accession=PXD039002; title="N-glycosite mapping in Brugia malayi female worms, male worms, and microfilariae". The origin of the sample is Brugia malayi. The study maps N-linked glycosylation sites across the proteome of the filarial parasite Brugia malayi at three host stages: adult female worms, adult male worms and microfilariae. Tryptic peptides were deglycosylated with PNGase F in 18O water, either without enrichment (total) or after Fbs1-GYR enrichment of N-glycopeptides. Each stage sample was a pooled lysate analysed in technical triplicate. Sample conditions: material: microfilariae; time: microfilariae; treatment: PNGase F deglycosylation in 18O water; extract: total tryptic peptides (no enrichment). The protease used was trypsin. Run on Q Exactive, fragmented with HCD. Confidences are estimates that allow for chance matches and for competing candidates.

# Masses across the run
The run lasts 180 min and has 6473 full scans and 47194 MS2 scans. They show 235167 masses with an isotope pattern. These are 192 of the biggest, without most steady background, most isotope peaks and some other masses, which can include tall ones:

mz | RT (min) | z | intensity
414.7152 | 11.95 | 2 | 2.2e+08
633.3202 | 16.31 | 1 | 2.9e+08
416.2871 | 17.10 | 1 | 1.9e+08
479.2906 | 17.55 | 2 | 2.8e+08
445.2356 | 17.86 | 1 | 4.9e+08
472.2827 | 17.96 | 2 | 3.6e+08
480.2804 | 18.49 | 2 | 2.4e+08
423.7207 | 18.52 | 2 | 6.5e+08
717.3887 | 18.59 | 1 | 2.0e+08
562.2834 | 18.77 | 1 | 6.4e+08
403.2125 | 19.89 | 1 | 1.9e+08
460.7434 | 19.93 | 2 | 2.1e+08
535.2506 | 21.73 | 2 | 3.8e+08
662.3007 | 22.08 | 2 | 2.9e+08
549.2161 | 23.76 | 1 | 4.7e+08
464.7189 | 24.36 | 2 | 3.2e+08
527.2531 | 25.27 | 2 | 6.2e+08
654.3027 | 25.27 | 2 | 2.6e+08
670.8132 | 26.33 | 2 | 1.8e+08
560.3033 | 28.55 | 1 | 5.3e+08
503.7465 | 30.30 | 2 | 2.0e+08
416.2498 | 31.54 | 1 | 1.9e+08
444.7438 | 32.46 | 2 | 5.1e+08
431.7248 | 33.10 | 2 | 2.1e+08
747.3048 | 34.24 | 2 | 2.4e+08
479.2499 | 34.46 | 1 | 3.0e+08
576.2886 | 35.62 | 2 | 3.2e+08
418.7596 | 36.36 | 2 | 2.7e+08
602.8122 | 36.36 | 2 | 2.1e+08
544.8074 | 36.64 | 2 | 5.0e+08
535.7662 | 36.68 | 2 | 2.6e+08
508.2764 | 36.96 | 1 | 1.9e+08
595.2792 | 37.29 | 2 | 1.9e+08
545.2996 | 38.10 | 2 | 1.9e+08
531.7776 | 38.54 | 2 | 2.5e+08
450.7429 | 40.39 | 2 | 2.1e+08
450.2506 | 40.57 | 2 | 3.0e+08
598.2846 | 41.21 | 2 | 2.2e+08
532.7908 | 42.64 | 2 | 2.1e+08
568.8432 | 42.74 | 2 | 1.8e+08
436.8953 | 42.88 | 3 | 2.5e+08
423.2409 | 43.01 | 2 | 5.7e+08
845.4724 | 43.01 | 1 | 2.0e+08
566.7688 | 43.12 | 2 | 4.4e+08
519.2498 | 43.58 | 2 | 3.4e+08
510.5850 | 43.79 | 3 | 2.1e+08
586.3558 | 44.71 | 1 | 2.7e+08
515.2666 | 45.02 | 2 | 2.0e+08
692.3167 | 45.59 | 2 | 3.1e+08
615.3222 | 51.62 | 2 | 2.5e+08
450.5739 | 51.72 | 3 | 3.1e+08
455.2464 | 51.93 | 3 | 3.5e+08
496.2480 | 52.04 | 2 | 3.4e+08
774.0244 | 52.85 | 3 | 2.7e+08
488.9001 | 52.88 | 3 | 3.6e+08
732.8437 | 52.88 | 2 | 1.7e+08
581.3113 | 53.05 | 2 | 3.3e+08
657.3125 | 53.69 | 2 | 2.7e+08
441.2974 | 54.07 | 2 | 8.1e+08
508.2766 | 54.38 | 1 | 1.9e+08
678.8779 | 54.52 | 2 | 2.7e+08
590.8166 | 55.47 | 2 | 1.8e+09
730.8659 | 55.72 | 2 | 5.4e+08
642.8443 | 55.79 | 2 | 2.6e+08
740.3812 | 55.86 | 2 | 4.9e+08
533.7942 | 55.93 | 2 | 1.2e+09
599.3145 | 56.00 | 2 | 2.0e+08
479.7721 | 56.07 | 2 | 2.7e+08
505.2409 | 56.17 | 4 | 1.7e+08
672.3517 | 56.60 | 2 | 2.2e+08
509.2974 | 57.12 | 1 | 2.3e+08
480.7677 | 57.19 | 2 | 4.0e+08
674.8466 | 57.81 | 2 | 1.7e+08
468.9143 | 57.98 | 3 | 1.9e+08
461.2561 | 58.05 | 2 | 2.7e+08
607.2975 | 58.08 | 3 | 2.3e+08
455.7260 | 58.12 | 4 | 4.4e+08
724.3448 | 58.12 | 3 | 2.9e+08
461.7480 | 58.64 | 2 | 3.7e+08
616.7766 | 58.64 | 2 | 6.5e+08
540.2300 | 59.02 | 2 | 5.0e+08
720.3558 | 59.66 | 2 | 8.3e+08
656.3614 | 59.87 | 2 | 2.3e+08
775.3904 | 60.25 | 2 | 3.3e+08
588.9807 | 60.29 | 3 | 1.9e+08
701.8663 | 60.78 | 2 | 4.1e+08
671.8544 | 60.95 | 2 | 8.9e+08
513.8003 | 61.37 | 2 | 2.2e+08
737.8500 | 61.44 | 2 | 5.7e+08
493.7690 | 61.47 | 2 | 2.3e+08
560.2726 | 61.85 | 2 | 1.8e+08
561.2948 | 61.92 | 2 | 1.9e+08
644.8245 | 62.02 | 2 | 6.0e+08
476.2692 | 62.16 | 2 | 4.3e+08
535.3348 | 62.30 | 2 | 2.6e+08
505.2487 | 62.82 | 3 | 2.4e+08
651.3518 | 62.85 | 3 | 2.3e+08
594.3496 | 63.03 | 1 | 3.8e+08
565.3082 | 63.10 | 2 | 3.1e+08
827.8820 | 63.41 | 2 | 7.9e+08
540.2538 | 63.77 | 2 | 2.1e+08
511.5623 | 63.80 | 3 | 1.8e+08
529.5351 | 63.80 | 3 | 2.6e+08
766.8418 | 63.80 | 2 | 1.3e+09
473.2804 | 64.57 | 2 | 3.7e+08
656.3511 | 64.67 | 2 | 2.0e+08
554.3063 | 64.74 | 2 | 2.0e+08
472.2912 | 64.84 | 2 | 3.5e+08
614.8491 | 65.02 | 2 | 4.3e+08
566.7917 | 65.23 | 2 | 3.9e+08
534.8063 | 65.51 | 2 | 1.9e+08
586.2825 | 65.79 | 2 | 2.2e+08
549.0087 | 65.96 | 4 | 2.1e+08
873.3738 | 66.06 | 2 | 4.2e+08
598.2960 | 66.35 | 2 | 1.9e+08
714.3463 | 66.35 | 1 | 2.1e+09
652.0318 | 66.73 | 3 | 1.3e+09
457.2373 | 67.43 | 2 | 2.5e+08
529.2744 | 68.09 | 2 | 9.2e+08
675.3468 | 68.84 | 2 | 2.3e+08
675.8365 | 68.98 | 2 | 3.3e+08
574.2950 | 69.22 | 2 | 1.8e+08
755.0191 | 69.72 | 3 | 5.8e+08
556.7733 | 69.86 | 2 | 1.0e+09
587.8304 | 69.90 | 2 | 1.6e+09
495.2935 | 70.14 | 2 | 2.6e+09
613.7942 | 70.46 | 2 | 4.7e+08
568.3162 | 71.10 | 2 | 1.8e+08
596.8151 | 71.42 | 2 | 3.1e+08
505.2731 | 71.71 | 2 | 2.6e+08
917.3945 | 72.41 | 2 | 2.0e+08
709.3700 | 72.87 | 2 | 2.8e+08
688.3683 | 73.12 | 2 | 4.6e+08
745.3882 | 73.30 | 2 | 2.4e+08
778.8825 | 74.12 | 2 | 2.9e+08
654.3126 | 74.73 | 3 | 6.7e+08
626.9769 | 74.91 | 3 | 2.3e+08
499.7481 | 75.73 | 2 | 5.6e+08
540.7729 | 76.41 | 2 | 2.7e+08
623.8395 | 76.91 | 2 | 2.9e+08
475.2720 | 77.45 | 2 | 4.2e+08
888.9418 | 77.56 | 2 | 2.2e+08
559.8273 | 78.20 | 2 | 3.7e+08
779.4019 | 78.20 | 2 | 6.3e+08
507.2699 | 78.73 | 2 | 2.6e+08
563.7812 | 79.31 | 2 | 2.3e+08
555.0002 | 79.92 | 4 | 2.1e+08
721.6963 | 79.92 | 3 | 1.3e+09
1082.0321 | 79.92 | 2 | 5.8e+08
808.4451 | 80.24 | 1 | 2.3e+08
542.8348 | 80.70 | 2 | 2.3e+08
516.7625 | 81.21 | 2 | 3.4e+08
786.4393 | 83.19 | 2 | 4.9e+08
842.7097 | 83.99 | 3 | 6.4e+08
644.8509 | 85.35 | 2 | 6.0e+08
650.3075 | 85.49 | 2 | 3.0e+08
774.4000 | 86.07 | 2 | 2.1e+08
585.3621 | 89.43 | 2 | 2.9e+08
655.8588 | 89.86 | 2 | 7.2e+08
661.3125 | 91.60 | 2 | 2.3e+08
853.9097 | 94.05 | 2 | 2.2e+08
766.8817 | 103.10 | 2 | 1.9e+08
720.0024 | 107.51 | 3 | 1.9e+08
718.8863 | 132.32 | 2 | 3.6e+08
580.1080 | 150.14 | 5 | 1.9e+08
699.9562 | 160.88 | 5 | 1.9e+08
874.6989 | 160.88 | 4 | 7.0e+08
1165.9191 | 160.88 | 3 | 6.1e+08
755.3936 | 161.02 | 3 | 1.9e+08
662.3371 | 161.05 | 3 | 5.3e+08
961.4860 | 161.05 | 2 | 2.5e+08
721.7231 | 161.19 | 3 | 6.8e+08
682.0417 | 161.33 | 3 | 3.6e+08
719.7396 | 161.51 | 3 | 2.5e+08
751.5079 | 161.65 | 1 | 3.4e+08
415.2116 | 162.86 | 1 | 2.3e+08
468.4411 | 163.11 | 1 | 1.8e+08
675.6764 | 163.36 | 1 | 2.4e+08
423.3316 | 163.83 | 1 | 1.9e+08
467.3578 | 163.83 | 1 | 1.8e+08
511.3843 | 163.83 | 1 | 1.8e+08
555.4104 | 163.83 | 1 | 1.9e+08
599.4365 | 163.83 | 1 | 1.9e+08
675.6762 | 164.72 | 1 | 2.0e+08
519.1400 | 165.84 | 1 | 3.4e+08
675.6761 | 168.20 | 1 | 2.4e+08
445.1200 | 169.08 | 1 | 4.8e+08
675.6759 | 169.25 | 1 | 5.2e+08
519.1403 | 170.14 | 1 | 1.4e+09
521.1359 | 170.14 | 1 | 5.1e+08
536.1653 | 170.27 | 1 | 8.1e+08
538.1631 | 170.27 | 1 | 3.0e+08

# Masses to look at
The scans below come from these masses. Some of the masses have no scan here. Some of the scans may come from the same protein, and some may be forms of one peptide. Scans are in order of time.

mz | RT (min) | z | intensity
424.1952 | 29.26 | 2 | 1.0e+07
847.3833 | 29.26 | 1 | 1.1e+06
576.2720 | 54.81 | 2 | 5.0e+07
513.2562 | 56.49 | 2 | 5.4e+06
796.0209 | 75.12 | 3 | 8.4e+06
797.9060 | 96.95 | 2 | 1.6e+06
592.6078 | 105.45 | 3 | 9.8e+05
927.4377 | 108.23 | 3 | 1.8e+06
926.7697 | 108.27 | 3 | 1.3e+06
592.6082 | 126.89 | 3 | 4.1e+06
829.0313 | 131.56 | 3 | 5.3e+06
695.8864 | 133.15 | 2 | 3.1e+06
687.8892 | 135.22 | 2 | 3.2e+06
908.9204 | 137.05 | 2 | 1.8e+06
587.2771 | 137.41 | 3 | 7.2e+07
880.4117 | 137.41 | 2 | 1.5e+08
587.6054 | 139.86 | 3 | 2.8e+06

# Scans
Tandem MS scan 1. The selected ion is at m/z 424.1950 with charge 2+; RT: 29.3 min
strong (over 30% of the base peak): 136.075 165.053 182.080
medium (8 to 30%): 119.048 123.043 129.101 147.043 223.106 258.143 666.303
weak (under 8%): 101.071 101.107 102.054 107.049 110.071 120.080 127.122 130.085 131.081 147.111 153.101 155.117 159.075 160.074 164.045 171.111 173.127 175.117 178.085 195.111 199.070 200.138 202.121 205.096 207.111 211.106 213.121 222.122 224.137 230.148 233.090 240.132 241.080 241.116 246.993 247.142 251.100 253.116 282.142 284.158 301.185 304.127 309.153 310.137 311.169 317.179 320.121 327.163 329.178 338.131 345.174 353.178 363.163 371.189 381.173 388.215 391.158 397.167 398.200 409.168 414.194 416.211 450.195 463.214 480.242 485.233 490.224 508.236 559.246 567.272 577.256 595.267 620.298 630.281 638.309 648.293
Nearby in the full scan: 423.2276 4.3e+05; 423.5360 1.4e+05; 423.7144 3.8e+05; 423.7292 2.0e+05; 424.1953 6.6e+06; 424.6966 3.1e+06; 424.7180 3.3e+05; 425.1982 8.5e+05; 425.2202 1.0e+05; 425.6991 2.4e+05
Candidates:
* KESYSAY: 95%
From: Histone H2B (Bm2874, A0A0K0J7V2)
Interpreted peaks: 101.107 -> a1, 102.054 -> Imm-E, 131.081 -> internal SA-28, 136.075 -> Imm-Y, 159.075 -> internal SA, 182.080 -> y1, 223.106 -> internal SY-28, 230.148 -> a2, 233.090 -> internal SY-18, 240.132 -> b2-18, 241.116 -> b2-17, 251.100 -> internal SY, 253.116 -> y2, 258.143 -> b2, 317.179 -> a3, 320.121 -> internal SYS-18, 327.163 -> b3-18, 338.131 -> internal SYS, 345.174 -> b3, 409.168 -> internal SYSA, 480.242 -> a4, 490.224 -> b4-18, 508.236 -> b4, 567.272 -> a5, 577.256 -> b5-18, 595.267 -> b5, 638.309 -> a6, 648.293 -> b6-18, 666.303 -> b6

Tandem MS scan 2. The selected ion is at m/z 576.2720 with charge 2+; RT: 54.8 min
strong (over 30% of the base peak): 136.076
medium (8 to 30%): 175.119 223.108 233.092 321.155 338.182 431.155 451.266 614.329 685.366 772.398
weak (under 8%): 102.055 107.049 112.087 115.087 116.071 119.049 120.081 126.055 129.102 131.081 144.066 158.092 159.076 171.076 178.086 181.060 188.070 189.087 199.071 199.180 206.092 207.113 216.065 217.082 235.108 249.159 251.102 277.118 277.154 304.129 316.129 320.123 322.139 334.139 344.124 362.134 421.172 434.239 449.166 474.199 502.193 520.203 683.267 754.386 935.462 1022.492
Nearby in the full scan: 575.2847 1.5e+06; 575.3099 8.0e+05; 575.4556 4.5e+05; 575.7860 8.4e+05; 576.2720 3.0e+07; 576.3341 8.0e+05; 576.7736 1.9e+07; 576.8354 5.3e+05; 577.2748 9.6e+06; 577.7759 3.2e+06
Candidates:
* ESYSAYIYR: 99%
From: Histone H2B (Bm2874, A0A0K0J7V2)
Interpreted peaks: 102.055 -> a1, 112.087 -> Imm-R-17, 131.081 -> internal SA-28, 136.076 -> Imm-Y, 158.092 -> y1-17, 159.076 -> internal SA, 175.119 -> y1, 189.087 -> a2, 199.071 -> b2-18, 207.113 -> internal AY-28, 217.082 -> b2, 223.108 -> internal SY-28, 233.092 -> internal SY-18, 235.108 -> internal AY, 249.159 -> internal YI-28, 251.102 -> internal SY, 277.154 -> internal YI, 304.129 -> internal YSA-18, 321.155 -> y2-17, 322.139 -> internal YSA, 338.182 -> y2, 362.134 -> b3-18, 434.239 -> y3-17, 449.166 -> b4-18, 451.266 -> y3, 520.203 -> b5-18, 614.329 -> y4, 683.267 -> b6-18, 685.366 -> y5, 754.386 -> y6-18, 772.398 -> y6, 935.462 -> y7, 1022.492 -> y8

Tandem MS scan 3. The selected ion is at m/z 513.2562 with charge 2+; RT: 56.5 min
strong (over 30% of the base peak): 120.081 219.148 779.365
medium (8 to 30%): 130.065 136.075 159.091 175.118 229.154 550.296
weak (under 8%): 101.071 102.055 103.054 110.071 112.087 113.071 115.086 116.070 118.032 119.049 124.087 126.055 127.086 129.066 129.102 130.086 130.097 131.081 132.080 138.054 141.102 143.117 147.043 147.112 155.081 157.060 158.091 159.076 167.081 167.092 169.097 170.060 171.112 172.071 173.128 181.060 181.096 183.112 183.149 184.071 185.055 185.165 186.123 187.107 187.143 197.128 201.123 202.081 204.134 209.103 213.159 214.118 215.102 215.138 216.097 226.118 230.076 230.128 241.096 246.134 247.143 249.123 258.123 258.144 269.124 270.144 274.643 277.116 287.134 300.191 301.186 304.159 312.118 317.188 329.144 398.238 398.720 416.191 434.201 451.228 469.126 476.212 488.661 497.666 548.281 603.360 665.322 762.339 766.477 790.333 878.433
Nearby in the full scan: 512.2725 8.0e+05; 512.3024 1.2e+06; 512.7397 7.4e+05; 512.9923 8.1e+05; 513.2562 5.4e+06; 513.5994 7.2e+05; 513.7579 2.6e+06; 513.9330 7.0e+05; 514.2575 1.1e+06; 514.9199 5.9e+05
Candidates:
* FVNDVFER: 99%
From: Histone H2B (Bm2874, A0A0K0J7V2)
Interpreted peaks: 102.055 -> Imm-E, 112.087 -> Imm-R-17, 120.081 -> Imm-F, 158.091 -> y1-17, 175.118 -> y1, 186.123 -> internal VN-28, 187.107 -> internal DV-28, 202.081 -> internal ND-28, 214.118 -> internal VN, 215.102 -> internal DV, 219.148 -> a2, 230.076 -> internal ND, 247.143 -> b2, 249.123 -> internal FE-28, 277.116 -> internal FE, 287.134 -> y2-17, 304.159 -> y2, 329.144 -> internal VND, 434.201 -> y3-17, 451.228 -> y3, 476.212 -> b4, 550.296 -> y4, 665.322 -> y5, 762.339 -> y6-17, 779.365 -> y6, 878.433 -> y7

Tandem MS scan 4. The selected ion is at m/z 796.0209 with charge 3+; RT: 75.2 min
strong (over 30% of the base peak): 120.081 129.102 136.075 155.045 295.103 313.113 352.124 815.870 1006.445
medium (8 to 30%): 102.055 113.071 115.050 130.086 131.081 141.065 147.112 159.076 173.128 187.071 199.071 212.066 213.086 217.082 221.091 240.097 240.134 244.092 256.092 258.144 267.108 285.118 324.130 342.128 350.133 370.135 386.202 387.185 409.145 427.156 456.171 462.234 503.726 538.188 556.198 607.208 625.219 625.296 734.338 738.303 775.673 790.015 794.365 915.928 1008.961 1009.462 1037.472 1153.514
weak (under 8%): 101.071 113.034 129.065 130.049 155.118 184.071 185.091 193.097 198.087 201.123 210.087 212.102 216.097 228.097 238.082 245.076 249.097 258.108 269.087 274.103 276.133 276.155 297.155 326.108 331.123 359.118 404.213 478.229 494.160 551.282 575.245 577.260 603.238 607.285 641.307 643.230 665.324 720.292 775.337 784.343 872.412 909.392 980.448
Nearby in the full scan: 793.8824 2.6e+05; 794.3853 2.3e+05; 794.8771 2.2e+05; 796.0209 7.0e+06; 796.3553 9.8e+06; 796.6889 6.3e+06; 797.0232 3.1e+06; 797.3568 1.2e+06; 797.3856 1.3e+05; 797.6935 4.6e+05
Candidates:
* GN[Ammonia-loss]GTGGESIYGEKFPDENFQEK: 75%
From: Peptidyl-prolyl cis-trans isomerase (Bm1_55850, A0A0J9XUF2), if the peptide is right
Interpreted peaks: 101.071 -> Imm-Q, 102.055 -> Imm-E, 115.050 -> internal GG, 120.081 -> Imm-F, 129.102 -> y1-18, 130.086 -> y1-17, 131.081 -> internal GT-28, 136.075 -> Imm-Y, 141.065 -> internal GT-18, 147.112 -> y1, 155.045 -> b2, 159.076 -> internal GT, 173.128 -> internal SI-28, 184.071 -> a3, 185.091 -> internal PD-28, 187.071 -> internal GE, 193.097 -> internal YG-28, 198.087 -> internal GTG-18, 199.071 -> internal ES-18, 201.123 -> internal SI, 212.066 -> b3, 213.086 -> internal PD, 216.097 -> internal GTG, 217.082 -> internal ES, 221.091 -> internal YG, 238.082 -> internal N[Ammonia-loss]GT-18, 240.097 -> internal QE-18, 244.092 -> internal EN, 245.076 -> internal DE, 256.092 -> internal N[Ammonia-loss]GT, 258.108 -> internal QE, 258.144 -> y2-18, 274.103 -> internal GES, 276.133 -> internal FQ, 276.155 -> y2, 285.118 -> a4, 295.103 -> b4-18, 313.113 -> b4, 331.123 -> internal GGES, 342.128 -> internal PDE, 350.133 -> internal YGE, 352.124 -> b5-18, 359.118 -> internal DEN, 370.135 -> b5, 386.202 -> y3-18, 387.185 -> y3-17, 404.213 -> y3, 409.145 -> b6-18, 427.156 -> b6, 456.171 -> internal PDEN, 462.234 -> internal GEKF, 478.229 -> internal YGEK, 503.726 -> y8^2, 538.188 -> b7-18, 551.282 -> y4, 556.198 -> b7, 577.260 -> y9^2, 603.238 -> internal PDENF, 625.219 -> b8-18, 641.307 -> y10^2, 643.230 -> b8, 665.324 -> y5, 734.338 -> y12^2, 738.303 -> b9-18, 790.015 -> prec-18^3, 794.365 -> y6, 815.870 -> y13^2, 872.412 -> y14^2, 909.392 -> y7, 915.928 -> y15^2, 980.448 -> y16^2, 1006.445 -> y8, 1008.961 -> y17^2, 1009.462 -> y17^2 iso1, 1037.472 -> y18^2, 1153.514 -> y9

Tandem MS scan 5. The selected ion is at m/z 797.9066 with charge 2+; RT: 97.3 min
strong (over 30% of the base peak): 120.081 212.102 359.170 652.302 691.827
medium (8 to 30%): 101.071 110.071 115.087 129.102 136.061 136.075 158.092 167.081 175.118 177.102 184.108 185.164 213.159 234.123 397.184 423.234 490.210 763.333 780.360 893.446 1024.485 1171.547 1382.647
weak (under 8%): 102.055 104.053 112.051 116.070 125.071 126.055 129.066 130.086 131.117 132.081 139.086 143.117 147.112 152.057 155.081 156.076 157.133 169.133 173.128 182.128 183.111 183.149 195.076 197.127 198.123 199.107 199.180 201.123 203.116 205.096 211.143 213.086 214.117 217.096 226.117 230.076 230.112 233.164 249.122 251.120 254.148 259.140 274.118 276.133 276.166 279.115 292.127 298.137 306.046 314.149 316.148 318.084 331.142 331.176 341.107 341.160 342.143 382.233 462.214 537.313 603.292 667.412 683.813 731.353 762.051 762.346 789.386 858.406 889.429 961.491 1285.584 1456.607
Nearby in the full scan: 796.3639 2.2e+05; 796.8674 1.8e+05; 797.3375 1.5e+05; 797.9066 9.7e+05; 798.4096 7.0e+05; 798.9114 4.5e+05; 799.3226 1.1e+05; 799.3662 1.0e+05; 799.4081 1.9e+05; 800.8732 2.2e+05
Candidates:
* VIPNFMLQGGDFTR: 99%
From: Peptidyl-prolyl cis-trans isomerase (Bm1_55850, A0A0J9XUF2)
Interpreted peaks: 101.071 -> Imm-Q, 104.053 -> Imm-M, 120.081 -> Imm-F, 158.092 -> y1-17, 175.118 -> y1, 183.149 -> internal IP-28, 184.108 -> internal PN-28, 185.164 -> a2, 211.143 -> internal IP, 212.102 -> internal PN, 213.159 -> b2, 230.076 -> internal GGD, 249.122 -> internal FT, 251.120 -> internal FM-28, 259.140 -> y2-17, 276.166 -> y2, 279.115 -> internal FM, 359.170 -> internal PNF, 423.234 -> y3, 490.210 -> internal PNFM, 603.292 -> internal PNFML, 652.302 -> y6, 691.827 -> y12^2, 731.353 -> internal PNFMLQ, 762.346 -> y7-18, 763.333 -> y7-17, 780.360 -> y7, 789.386 -> prec-17^2, 893.446 -> y8, 1024.485 -> y9, 1171.547 -> y10, 1285.584 -> y11, 1382.647 -> y12

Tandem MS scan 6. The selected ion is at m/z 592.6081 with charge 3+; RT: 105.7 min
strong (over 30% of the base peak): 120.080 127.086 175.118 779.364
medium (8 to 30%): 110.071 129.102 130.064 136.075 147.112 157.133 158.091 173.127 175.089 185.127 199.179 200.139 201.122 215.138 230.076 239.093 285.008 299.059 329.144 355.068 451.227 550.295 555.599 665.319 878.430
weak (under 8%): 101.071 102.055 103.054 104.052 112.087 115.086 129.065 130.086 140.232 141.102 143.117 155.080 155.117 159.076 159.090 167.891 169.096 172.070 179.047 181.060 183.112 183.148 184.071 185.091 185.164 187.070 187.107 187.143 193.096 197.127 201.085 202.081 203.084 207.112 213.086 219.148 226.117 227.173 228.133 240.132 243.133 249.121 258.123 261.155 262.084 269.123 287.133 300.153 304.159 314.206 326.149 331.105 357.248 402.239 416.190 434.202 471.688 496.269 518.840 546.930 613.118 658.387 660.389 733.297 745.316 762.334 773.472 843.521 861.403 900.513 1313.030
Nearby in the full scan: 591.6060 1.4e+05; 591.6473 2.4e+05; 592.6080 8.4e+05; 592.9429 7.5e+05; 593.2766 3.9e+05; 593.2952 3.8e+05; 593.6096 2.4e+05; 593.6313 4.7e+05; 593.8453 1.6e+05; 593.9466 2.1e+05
Compared with scan 3, the neutral mass is about 750.30 Da heavier. Recurring here: scan 3's y1, y2, y3, y4, y5, y6 and y7.
Candidates:
* AMSIM[Oxidation]NSFVNDVFER: 95%
From: Histone H2B (Bm2874, A0A0K0J7V2)
Interpreted peaks: 102.055 -> Imm-E, 104.052 -> Imm-M, 112.087 -> Imm-R-17, 120.080 -> Imm-F, 158.091 -> y1-17, 175.089 -> a2, 175.118 -> y1, 203.084 -> b2, 226.117 -> y3^2, 287.133 -> y2-17, 304.159 -> y2, 329.144 -> internal VND, 434.202 -> y3-17, 451.227 -> y3, 550.295 -> y4, 665.319 -> y5, 733.297 -> b7-18, 762.334 -> y6-17, 779.364 -> y6, 861.403 -> y7-17, 878.430 -> y7

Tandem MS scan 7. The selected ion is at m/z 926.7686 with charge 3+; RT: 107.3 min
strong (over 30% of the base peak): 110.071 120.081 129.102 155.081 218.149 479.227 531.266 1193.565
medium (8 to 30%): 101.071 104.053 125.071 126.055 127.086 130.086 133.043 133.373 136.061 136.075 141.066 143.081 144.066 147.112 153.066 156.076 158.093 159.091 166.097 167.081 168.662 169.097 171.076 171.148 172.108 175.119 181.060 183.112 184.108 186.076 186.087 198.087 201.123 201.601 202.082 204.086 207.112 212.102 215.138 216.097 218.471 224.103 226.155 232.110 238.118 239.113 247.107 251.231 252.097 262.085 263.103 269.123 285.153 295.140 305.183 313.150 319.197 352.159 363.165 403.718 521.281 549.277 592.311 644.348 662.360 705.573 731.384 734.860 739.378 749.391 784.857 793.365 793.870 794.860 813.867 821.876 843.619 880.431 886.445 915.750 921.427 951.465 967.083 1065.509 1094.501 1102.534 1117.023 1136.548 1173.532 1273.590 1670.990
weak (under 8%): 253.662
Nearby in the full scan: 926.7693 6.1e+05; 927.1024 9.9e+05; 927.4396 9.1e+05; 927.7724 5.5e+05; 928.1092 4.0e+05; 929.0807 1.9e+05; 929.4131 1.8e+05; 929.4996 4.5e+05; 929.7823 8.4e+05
Candidates:
* HTGPGVLSMANAGPNTN[Deamidated]GSQFFIC[Carbamidomethyl]TAK: 90%
* HTGPGVLSMANAGPNTNGSQ[Deamidated]FFIC[Carbamidomethyl]TAK: 5%
The fragments leave the site open.
From: Peptidyl-prolyl cis-trans isomerase (Bm1_55850, A0A0J9XUF2)
Interpreted peaks for the leading candidate: 101.071 -> Imm-Q, 104.053 -> Imm-M, 110.071 -> Imm-H, 120.081 -> Imm-F, 127.086 -> internal GP-28, 129.102 -> y1-18, 130.086 -> y1-17, 133.043 -> Imm-C(cam), 147.112 -> y1, 155.081 -> internal GP, 158.093 -> internal AN-28, 184.108 -> internal PN-28, 186.087 -> internal AN, 198.087 -> internal NT-18, 201.123 -> y2-17, 212.102 -> internal PN, 216.097 -> internal NT, 218.149 -> y2, 239.113 -> b2, 262.085 -> internal C[Carbamidomethyl]T, 269.123 -> internal GPN, 295.140 -> internal PNT-18, 313.150 -> internal PNT, 319.197 -> y3, 363.165 -> internal SQF, 479.227 -> y4, 521.281 -> a6, 531.266 -> b6-18, 549.277 -> b6, 592.311 -> y5, 644.348 -> b7-18, 662.360 -> b7, 731.384 -> b8-18, 739.378 -> y6, 749.391 -> b8, 784.857 -> y14-17^2, 793.365 -> y14^2, 793.870 -> y14^2 iso1, 821.876 -> y15^2, 880.431 -> b9, 886.445 -> y7, 951.465 -> b10, 1065.509 -> b11, 1136.548 -> b12, 1193.565 -> b13, 1273.590 -> y11

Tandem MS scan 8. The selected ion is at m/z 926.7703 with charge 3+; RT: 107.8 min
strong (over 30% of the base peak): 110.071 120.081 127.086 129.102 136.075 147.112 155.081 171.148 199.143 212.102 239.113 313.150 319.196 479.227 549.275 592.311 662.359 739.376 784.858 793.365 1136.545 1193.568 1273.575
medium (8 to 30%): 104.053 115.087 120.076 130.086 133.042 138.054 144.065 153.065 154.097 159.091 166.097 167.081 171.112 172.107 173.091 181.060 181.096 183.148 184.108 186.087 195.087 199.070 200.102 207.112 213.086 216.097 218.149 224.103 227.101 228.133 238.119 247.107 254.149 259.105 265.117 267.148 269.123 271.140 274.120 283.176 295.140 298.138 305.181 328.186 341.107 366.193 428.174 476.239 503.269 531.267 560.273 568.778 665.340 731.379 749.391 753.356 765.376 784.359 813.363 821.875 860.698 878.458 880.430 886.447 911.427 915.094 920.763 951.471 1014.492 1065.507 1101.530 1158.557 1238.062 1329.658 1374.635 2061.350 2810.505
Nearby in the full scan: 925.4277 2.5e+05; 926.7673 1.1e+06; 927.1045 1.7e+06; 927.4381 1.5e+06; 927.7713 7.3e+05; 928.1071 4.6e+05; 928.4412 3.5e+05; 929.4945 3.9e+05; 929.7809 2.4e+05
Same precursor as scan 7. Recurring here: scan 7's y3, y4, y5, y6, y7, y11, y14^2 and y15^2.
Candidates:
* HTGPGVLSMANAGPNTN[Deamidated]GSQFFIC[Carbamidomethyl]TAK: 99%
From: Peptidyl-prolyl cis-trans isomerase (Bm1_55850, A0A0J9XUF2)
Interpreted peaks: 104.053 -> Imm-M, 110.071 -> Imm-H, 120.081 -> Imm-F, 127.086 -> internal GP-28, 129.102 -> y1-18, 130.086 -> y1-17, 133.042 -> Imm-C(cam), 147.112 -> y1, 155.081 -> internal GP, 173.091 -> internal TA, 184.108 -> internal PN-28, 186.087 -> internal AN, 212.102 -> internal PN, 216.097 -> internal NT, 218.149 -> y2, 239.113 -> b2, 254.149 -> internal PGV, 267.148 -> internal FF-28, 269.123 -> internal GPN, 274.120 -> internal IC[Carbamidomethyl], 295.140 -> internal FF, 313.150 -> internal PNT, 319.196 -> y3, 366.193 -> b8-18^2, 428.174 -> internal PNTN[Deamidated], 476.239 -> b10^2, 479.227 -> y4, 531.267 -> b6-18, 549.275 -> b6, 568.778 -> b12^2, 592.311 -> y5, 662.359 -> b7, 731.379 -> b8-18, 739.376 -> y6, 749.391 -> b8, 753.356 -> b16^2, 784.359 -> y14-18^2, 784.858 -> y14-17^2, 793.365 -> y14^2, 813.363 -> y15-17^2, 821.875 -> y15^2, 880.430 -> b9, 886.447 -> y7, 920.763 -> prec-18^3, 951.471 -> b10, 1014.492 -> y8, 1065.507 -> b11, 1101.530 -> y9, 1136.545 -> b12, 1158.557 -> y10, 1193.568 -> b13, 1273.575 -> y11, 1374.635 -> y12

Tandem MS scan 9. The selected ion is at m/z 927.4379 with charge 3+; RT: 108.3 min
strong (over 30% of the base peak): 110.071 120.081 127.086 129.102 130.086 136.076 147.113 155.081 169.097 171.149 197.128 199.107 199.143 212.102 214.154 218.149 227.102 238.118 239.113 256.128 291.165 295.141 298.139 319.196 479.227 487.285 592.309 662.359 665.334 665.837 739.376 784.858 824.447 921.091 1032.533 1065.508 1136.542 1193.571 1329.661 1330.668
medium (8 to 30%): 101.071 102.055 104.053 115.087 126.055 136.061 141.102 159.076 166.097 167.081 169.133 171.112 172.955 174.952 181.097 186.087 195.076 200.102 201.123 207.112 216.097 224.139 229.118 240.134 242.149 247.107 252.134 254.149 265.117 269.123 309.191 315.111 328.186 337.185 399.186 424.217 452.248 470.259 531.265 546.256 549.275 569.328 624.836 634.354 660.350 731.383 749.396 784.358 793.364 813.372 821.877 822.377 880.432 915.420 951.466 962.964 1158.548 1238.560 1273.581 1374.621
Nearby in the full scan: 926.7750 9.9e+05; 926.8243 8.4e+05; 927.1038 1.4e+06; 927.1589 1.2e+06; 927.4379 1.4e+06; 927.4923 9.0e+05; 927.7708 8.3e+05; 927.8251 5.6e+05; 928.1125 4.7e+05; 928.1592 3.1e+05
Candidates:
* HTGPGVLSMANAGPNTN[Deamidated]GSQFFIC[Carbamidomethyl]TAK picked at isotope +2: 90%
From: Peptidyl-prolyl cis-trans isomerase (Bm1_55850, A0A0J9XUF2)
Interpreted peaks: 101.071 -> Imm-Q, 104.053 -> Imm-M, 110.071 -> Imm-H, 120.081 -> Imm-F, 129.102 -> y1-18, 130.086 -> y1-17, 147.113 -> y1, 201.123 -> y2-17, 212.102 -> internal GPG, 218.149 -> y2, 238.118 -> internal TGP-18, 239.113 -> b2, 254.149 -> internal PGV, 256.128 -> internal TGP, 269.123 -> internal GPN, 319.196 -> y3, 479.227 -> y4, 531.265 -> b6-18, 549.275 -> b6, 592.309 -> y5, 662.359 -> b7, 731.383 -> b8-18, 739.376 -> y6, 749.396 -> b8, 784.358 -> y14-18^2, 784.858 -> y14-17^2, 793.364 -> y14^2, 821.877 -> y15^2, 822.377 -> y15^2 iso1, 880.432 -> b9, 921.091 -> prec-17^3, 951.466 -> b10, 1065.508 -> b11, 1136.542 -> b12, 1158.548 -> y10, 1193.571 -> b13, 1273.581 -> y11, 1374.621 -> y12

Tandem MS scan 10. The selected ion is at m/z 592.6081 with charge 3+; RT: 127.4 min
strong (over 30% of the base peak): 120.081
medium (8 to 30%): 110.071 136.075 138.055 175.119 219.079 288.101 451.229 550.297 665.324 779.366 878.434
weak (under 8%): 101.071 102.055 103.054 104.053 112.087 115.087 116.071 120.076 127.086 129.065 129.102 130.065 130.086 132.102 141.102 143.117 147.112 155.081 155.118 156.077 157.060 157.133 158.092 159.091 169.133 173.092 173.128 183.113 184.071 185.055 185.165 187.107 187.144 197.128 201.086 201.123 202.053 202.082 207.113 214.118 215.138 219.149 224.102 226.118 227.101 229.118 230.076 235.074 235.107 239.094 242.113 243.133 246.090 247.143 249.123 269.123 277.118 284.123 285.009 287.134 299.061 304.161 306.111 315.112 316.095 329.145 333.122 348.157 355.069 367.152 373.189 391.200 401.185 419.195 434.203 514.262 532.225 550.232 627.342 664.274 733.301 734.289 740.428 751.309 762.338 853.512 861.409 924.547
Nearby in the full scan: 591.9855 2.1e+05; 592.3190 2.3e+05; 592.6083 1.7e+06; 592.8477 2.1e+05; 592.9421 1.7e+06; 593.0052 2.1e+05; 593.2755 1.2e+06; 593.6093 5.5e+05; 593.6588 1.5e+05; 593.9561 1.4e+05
Same precursor as scan 6, but 22 min later. A modification may sit on another residue here, which would move the fragments between the two sites. Recurring here: that scan's y1, y2, y3, y3^2, y4, y5, y6 and y7.
Candidates:
* AM[Oxidation]SIMNSFVNDVFER: 99%
From: Histone H2B (Bm2874, A0A0K0J7V2)
Interpreted peaks: 102.055 -> Imm-E, 104.053 -> Imm-M, 112.087 -> Imm-R-17, 120.081 -> Imm-F, 155.081 -> b2-64, 158.092 -> y1-17, 173.128 -> internal SI-28, 175.119 -> y1, 183.113 -> internal SI-18, 184.071 -> internal NS-18, 201.123 -> internal SI, 202.082 -> internal NS, 207.113 -> internal SF-28, 214.118 -> internal VN, 219.079 -> b2, 219.149 -> internal FV-28, 226.118 -> y3^2, 230.076 -> internal ND, 235.074 -> internal M[Oxidation]S, 235.107 -> internal SF, 242.113 -> b3-64, 246.090 -> internal MN, 247.143 -> internal FV, 249.123 -> internal FE-28, 277.118 -> internal FE, 287.134 -> y2-17, 288.101 -> b3-18, 304.161 -> y2, 306.111 -> b3, 315.112 -> internal MNS-18, 329.145 -> internal VND, 333.122 -> internal MNS, 348.157 -> internal M[Oxidation]SI, 391.200 -> a4, 401.185 -> b4-18, 419.195 -> b4, 434.203 -> y3-17, 451.229 -> y3, 532.225 -> b5-18, 550.232 -> b5, 550.297 -> y4, 664.274 -> b6, 665.324 -> y5, 733.301 -> b7-18, 734.289 -> b7-17, 751.309 -> b7, 762.338 -> y6-17, 779.366 -> y6, 861.409 -> y7-17, 878.434 -> y7

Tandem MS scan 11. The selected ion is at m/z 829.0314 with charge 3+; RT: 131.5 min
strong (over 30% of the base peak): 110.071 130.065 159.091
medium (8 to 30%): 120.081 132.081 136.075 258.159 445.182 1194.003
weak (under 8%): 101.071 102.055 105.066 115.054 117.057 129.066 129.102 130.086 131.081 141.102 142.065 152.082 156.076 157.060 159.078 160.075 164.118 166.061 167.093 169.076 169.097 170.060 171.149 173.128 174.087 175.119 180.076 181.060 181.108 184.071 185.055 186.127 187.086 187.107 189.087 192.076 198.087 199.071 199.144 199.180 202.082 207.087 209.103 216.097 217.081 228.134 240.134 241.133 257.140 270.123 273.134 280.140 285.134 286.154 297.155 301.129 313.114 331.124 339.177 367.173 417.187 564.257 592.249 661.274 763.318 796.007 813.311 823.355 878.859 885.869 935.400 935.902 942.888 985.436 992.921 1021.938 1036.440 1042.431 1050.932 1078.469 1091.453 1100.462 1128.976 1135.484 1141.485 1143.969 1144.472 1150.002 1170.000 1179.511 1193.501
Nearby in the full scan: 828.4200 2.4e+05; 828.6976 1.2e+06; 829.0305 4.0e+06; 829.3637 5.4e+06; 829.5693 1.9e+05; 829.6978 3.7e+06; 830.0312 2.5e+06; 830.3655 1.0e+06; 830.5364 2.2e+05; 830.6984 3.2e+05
Candidates: unknown

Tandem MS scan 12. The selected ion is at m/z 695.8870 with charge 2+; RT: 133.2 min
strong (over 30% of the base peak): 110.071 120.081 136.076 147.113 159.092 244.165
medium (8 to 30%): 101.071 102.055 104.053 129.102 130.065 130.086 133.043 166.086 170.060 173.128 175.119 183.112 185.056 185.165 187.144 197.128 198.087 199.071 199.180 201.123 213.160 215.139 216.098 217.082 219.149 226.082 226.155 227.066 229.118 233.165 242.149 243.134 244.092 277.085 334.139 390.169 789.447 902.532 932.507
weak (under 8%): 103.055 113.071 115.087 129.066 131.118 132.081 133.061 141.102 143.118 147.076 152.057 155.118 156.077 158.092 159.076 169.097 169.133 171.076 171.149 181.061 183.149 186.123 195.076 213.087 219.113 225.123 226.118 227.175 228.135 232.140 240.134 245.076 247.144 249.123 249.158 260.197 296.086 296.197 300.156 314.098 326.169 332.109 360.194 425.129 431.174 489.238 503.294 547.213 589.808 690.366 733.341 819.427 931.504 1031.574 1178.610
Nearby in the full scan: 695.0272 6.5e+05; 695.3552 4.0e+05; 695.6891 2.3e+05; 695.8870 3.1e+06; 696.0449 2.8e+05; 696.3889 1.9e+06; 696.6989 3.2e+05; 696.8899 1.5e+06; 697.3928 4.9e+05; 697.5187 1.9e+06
Candidates:
* IVM[Oxidation]ELFADIVPK: 99%
From: Peptidyl-prolyl cis-trans isomerase (Bm1_55850, A0A0J9XUF2)
Interpreted peaks: 102.055 -> Imm-E, 104.053 -> Imm-M, 120.081 -> Imm-F, 129.102 -> y1-18, 130.086 -> y1-17, 147.113 -> y1, 185.165 -> a2, 213.160 -> b2, 226.155 -> y2-18, 244.165 -> y2, 296.197 -> b3-64, 300.156 -> internal ADI, 334.139 -> internal FAD, 360.194 -> b3, 390.169 -> internal M[Oxidation]EL, 489.238 -> b4, 589.808 -> y10^2, 789.447 -> y7, 902.532 -> y8, 1031.574 -> y9, 1178.610 -> y10

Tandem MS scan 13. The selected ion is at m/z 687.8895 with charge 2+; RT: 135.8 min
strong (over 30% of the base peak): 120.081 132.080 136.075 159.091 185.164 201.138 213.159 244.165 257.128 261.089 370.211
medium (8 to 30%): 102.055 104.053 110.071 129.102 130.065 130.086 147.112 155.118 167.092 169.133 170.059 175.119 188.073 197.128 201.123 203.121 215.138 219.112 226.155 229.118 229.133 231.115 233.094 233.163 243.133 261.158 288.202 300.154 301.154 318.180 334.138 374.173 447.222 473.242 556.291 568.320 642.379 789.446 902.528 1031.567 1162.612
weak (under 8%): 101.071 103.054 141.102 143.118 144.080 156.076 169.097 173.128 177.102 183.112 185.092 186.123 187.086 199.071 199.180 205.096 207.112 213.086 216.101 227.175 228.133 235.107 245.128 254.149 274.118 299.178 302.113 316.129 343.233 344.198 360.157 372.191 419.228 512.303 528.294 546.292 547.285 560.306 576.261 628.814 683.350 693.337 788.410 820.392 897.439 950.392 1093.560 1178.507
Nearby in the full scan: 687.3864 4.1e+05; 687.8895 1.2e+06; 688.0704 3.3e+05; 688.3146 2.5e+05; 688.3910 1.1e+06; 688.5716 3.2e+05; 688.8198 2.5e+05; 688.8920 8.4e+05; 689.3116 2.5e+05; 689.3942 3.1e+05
Against scan 12, this peptide measures about 15.99 Da lighter. Recurring here: scan 12's b2, y1, y2, y7, y8 and y9. Moved by the same mass: scan 12's b3 to 344.198, b4 to 473.242, y10 to 1162.612.
Candidates:
* IVMELFADIVPK: 99%
From: Peptidyl-prolyl cis-trans isomerase (Bm1_55850, A0A0J9XUF2)
Interpreted peaks: 102.055 -> Imm-E, 104.053 -> Imm-M, 120.081 -> Imm-F, 129.102 -> y1-18, 130.086 -> y1-17, 147.112 -> y1, 185.164 -> a2, 213.159 -> b2, 226.155 -> y2-18, 244.165 -> y2, 300.154 -> internal ADI, 334.138 -> internal FAD, 343.233 -> y3, 344.198 -> b3, 360.157 -> internal VME, 374.173 -> internal MEL, 447.222 -> internal LFAD, 473.242 -> b4, 568.320 -> b5-18, 642.379 -> y6, 789.446 -> y7, 902.528 -> y8, 1031.567 -> y9, 1162.612 -> y10

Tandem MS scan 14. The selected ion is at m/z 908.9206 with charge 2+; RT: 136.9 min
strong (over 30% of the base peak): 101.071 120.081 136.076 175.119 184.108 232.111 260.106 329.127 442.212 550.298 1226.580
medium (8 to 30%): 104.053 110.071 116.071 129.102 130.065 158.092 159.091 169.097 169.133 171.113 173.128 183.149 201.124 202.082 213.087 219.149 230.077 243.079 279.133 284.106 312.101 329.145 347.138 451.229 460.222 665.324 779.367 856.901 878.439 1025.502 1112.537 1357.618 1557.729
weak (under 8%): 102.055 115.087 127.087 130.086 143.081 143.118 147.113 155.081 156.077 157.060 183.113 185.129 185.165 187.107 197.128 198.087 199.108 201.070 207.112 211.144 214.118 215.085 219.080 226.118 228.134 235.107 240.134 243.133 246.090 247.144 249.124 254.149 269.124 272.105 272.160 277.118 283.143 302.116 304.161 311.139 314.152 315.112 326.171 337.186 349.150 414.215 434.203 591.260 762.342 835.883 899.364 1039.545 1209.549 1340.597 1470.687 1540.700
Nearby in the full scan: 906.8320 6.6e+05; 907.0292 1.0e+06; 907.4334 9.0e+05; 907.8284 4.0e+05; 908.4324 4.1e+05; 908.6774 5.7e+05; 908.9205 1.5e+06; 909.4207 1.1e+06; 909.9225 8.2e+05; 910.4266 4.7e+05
Compared with scan 6, the neutral mass is about 41.02 Da heavier. Shared peaks include scan 6's y1, y2, y3, y4, y5, y6 and y7.
Candidates:
* [Carbamidomethyl]-AMSIMNSFVNDVFER: 50%
* AM[Carbamidomethyl]SIMNSFVNDVFER: 20%
The fragments leave the site open.
From: Histone H2B (Bm2874, A0A0K0J7V2), if the peptide is right
Interpreted peaks for the leading candidate: 101.071 -> a1, 102.055 -> Imm-E, 104.053 -> Imm-M, 120.081 -> Imm-F, 158.092 -> y1-17, 173.128 -> internal SI-28, 175.119 -> y1, 183.113 -> internal SI-18, 201.070 -> internal MS-18, 201.124 -> internal SI, 202.082 -> internal NS, 207.112 -> internal SF-28, 214.118 -> internal VN, 219.080 -> internal MS, 219.149 -> internal FV-28, 230.077 -> internal ND, 232.111 -> a2, 235.107 -> internal SF, 246.090 -> internal MN, 247.144 -> internal FV, 249.124 -> internal FE-28, 260.106 -> b2, 277.118 -> internal FE, 304.161 -> y2, 329.127 -> b3-18, 329.145 -> internal VND, 347.138 -> b3, 349.150 -> internal NSF, 434.203 -> y3-17, 442.212 -> b4-18, 451.229 -> y3, 460.222 -> b4, 550.298 -> y4, 591.260 -> b5, 665.324 -> y5, 762.342 -> y6-17, 779.367 -> y6, 835.883 -> y14-18^2, 878.439 -> y7, 1025.502 -> y8, 1112.537 -> y9, 1209.549 -> y10-17, 1226.580 -> y10, 1340.597 -> y11-17, 1357.618 -> y11, 1540.700 -> y13-17, 1557.729 -> y13

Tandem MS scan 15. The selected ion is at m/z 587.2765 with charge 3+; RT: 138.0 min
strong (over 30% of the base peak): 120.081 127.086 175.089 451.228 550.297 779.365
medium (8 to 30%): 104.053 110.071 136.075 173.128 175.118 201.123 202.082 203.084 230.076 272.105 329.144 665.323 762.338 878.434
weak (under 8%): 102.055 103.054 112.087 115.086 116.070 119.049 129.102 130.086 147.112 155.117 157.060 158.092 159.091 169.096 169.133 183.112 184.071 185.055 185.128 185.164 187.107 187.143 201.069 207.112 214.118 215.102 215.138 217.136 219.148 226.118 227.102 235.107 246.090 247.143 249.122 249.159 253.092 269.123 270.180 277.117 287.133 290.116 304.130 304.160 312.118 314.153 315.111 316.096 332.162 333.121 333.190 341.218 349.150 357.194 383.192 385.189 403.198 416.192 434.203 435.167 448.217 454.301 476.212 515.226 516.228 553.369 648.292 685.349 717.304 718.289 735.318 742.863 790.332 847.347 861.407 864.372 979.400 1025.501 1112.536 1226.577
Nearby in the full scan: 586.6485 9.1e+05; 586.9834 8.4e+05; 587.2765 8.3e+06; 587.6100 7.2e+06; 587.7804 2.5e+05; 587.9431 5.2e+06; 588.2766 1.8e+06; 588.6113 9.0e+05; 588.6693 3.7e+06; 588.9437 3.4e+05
Against scan 6, the neutral mass is about 15.99 Da lighter. Shared peaks include scan 6's y1, y2, y3, y3^2, y4, y5, y6 and y7.
Candidates:
* AMSIMNSFVNDVFER: 99%
From: Histone H2B (Bm2874, A0A0K0J7V2)
Interpreted peaks: 102.055 -> Imm-E, 104.053 -> Imm-M, 112.087 -> Imm-R-17, 120.081 -> Imm-F, 158.092 -> y1-17, 173.128 -> internal SI-28, 175.089 -> a2, 175.118 -> y1, 183.112 -> internal SI-18, 184.071 -> internal NS-18, 187.107 -> internal DV-28, 201.123 -> internal SI, 202.082 -> internal NS, 203.084 -> b2, 207.112 -> internal SF-28, 214.118 -> internal VN, 215.102 -> internal DV, 219.148 -> internal FV-28, 226.118 -> y3^2, 230.076 -> internal ND, 235.107 -> internal SF, 246.090 -> internal MN, 247.143 -> internal FV, 249.122 -> internal FE-28, 272.105 -> b3-18, 277.117 -> internal FE, 287.133 -> y2-17, 290.116 -> b3, 304.160 -> y2, 314.153 -> internal MSI-18, 315.111 -> internal MNS-18, 329.144 -> internal VND, 332.162 -> internal MSI, 333.121 -> internal MNS, 349.150 -> internal NSF, 385.189 -> b4-18, 403.198 -> b4, 434.203 -> y3-17, 448.217 -> internal NSFV, 451.228 -> y3, 476.212 -> internal FVND, 516.228 -> b5-18, 550.297 -> y4, 665.323 -> y5, 717.304 -> b7-18, 718.289 -> b7-17, 735.318 -> b7, 762.338 -> y6-17, 779.365 -> y6, 861.407 -> y7-17, 864.372 -> b8-18, 878.434 -> y7, 1025.501 -> y8, 1112.536 -> y9, 1226.577 -> y10

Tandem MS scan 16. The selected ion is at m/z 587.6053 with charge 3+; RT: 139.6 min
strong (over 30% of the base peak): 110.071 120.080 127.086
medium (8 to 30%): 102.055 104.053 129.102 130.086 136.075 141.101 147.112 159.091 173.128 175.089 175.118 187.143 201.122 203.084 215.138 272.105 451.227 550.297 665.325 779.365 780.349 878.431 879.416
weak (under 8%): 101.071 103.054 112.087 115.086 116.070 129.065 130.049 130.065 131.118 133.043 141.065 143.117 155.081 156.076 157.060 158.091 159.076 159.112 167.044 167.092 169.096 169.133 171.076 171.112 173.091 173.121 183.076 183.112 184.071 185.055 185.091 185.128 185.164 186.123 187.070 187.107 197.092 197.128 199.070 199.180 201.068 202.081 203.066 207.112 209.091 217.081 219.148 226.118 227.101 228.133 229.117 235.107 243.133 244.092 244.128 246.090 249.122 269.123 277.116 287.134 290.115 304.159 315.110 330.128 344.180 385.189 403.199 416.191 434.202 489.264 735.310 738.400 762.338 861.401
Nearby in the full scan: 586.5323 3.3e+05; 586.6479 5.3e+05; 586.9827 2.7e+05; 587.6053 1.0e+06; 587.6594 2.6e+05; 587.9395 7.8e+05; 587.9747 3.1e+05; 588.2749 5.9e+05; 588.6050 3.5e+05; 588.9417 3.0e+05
Relative to scan 15, this peptide measures about 0.99 Da heavier. Shared peaks include that scan's b4, b7, y1, y2, y3, y3^2, y4 and y5. Moved by the same mass: that scan's y6 to 780.349, y7 to 879.416.
Candidates:
* AMSIMNSFVN[Deamidated]DVFER: 60%
* AMSIMN[Deamidated]SFVNDVFER: 30%
The fragments leave the site open.
From: Histone H2B (Bm2874, A0A0K0J7V2)
Interpreted peaks for the leading candidate: 102.055 -> Imm-E, 104.053 -> Imm-M, 112.087 -> Imm-R-17, 120.080 -> Imm-F, 158.091 -> y1-17, 175.089 -> a2, 175.118 -> y1, 203.084 -> b2, 226.118 -> y3^2, 272.105 -> b3-18, 287.134 -> y2-17, 290.115 -> b3, 304.159 -> y2, 330.128 -> internal VN[Deamidated]D, 385.189 -> b4-18, 403.199 -> b4, 434.202 -> y3-17, 451.227 -> y3, 550.297 -> y4, 665.325 -> y5, 735.310 -> b7, 762.338 -> y6-18, 780.349 -> y6, 861.401 -> y7-18, 879.416 -> y7

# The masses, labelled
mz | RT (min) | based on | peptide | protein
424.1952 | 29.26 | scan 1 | KESYSAY | Histone H2B (A0A0K0J7V2)
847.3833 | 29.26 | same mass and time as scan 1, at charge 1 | KESYSAY | Histone H2B (A0A0K0J7V2)
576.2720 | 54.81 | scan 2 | ESYSAYIYR | Histone H2B (A0A0K0J7V2)
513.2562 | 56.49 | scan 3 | FVNDVFER | Histone H2B (A0A0K0J7V2)
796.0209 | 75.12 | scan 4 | GN[Ammonia-loss]GTGGESIYGEKFPDENFQEK (uncertain) | Peptidyl-prolyl cis-trans isomerase (A0A0J9XUF2), if the peptide is right
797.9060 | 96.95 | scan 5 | VIPNFMLQGGDFTR | Peptidyl-prolyl cis-trans isomerase (A0A0J9XUF2)
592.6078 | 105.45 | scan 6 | AMSIM[Oxidation]NSFVNDVFER | Histone H2B (A0A0K0J7V2)
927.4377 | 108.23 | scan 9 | HTGPGVLSMANAGPNTN[Deamidated]GSQFFIC[Carbamidomethyl]TAK picked at isotope +2 | Peptidyl-prolyl cis-trans isomerase (A0A0J9XUF2)
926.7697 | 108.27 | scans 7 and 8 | HTGPGVLSMANAGPNTN[Deamidated]GSQFFIC[Carbamidomethyl]TAK | Peptidyl-prolyl cis-trans isomerase (A0A0J9XUF2)
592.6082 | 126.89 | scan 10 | AM[Oxidation]SIMNSFVNDVFER | Histone H2B (A0A0K0J7V2)
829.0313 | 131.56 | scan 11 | not assigned | -
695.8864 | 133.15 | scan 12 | IVM[Oxidation]ELFADIVPK | Peptidyl-prolyl cis-trans isomerase (A0A0J9XUF2)
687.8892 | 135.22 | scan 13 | IVMELFADIVPK | Peptidyl-prolyl cis-trans isomerase (A0A0J9XUF2)
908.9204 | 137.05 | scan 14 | [Carbamidomethyl]-AMSIMNSFVNDVFER (uncertain) | Histone H2B (A0A0K0J7V2), if the peptide is right
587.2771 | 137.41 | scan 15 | AMSIMNSFVNDVFER | Histone H2B (A0A0K0J7V2)
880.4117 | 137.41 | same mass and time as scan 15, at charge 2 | AMSIMNSFVNDVFER | Histone H2B (A0A0K0J7V2)
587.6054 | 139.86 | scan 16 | AMSIMNSFVN[Deamidated]DVFER (site uncertain) | Histone H2B (A0A0K0J7V2)

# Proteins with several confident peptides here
- Scans 1, 2, 3, 6, 10, 15 and 16: 4 peptides of Histone H2B (Bm2874, A0A0K0J7V2). These scans cover residues 133-142 and 157-171 of its 224 residues. Scan 14 may belong here too.
- Scans 5, 7, 8, 9, 12 and 13: 3 peptides of Peptidyl-prolyl cis-trans isomerase (Bm1_55850, A0A0J9XUF2). These scans cover residues 20-31, 63-76 and 99-125 of its 171 residues. Scan 4 may belong here too.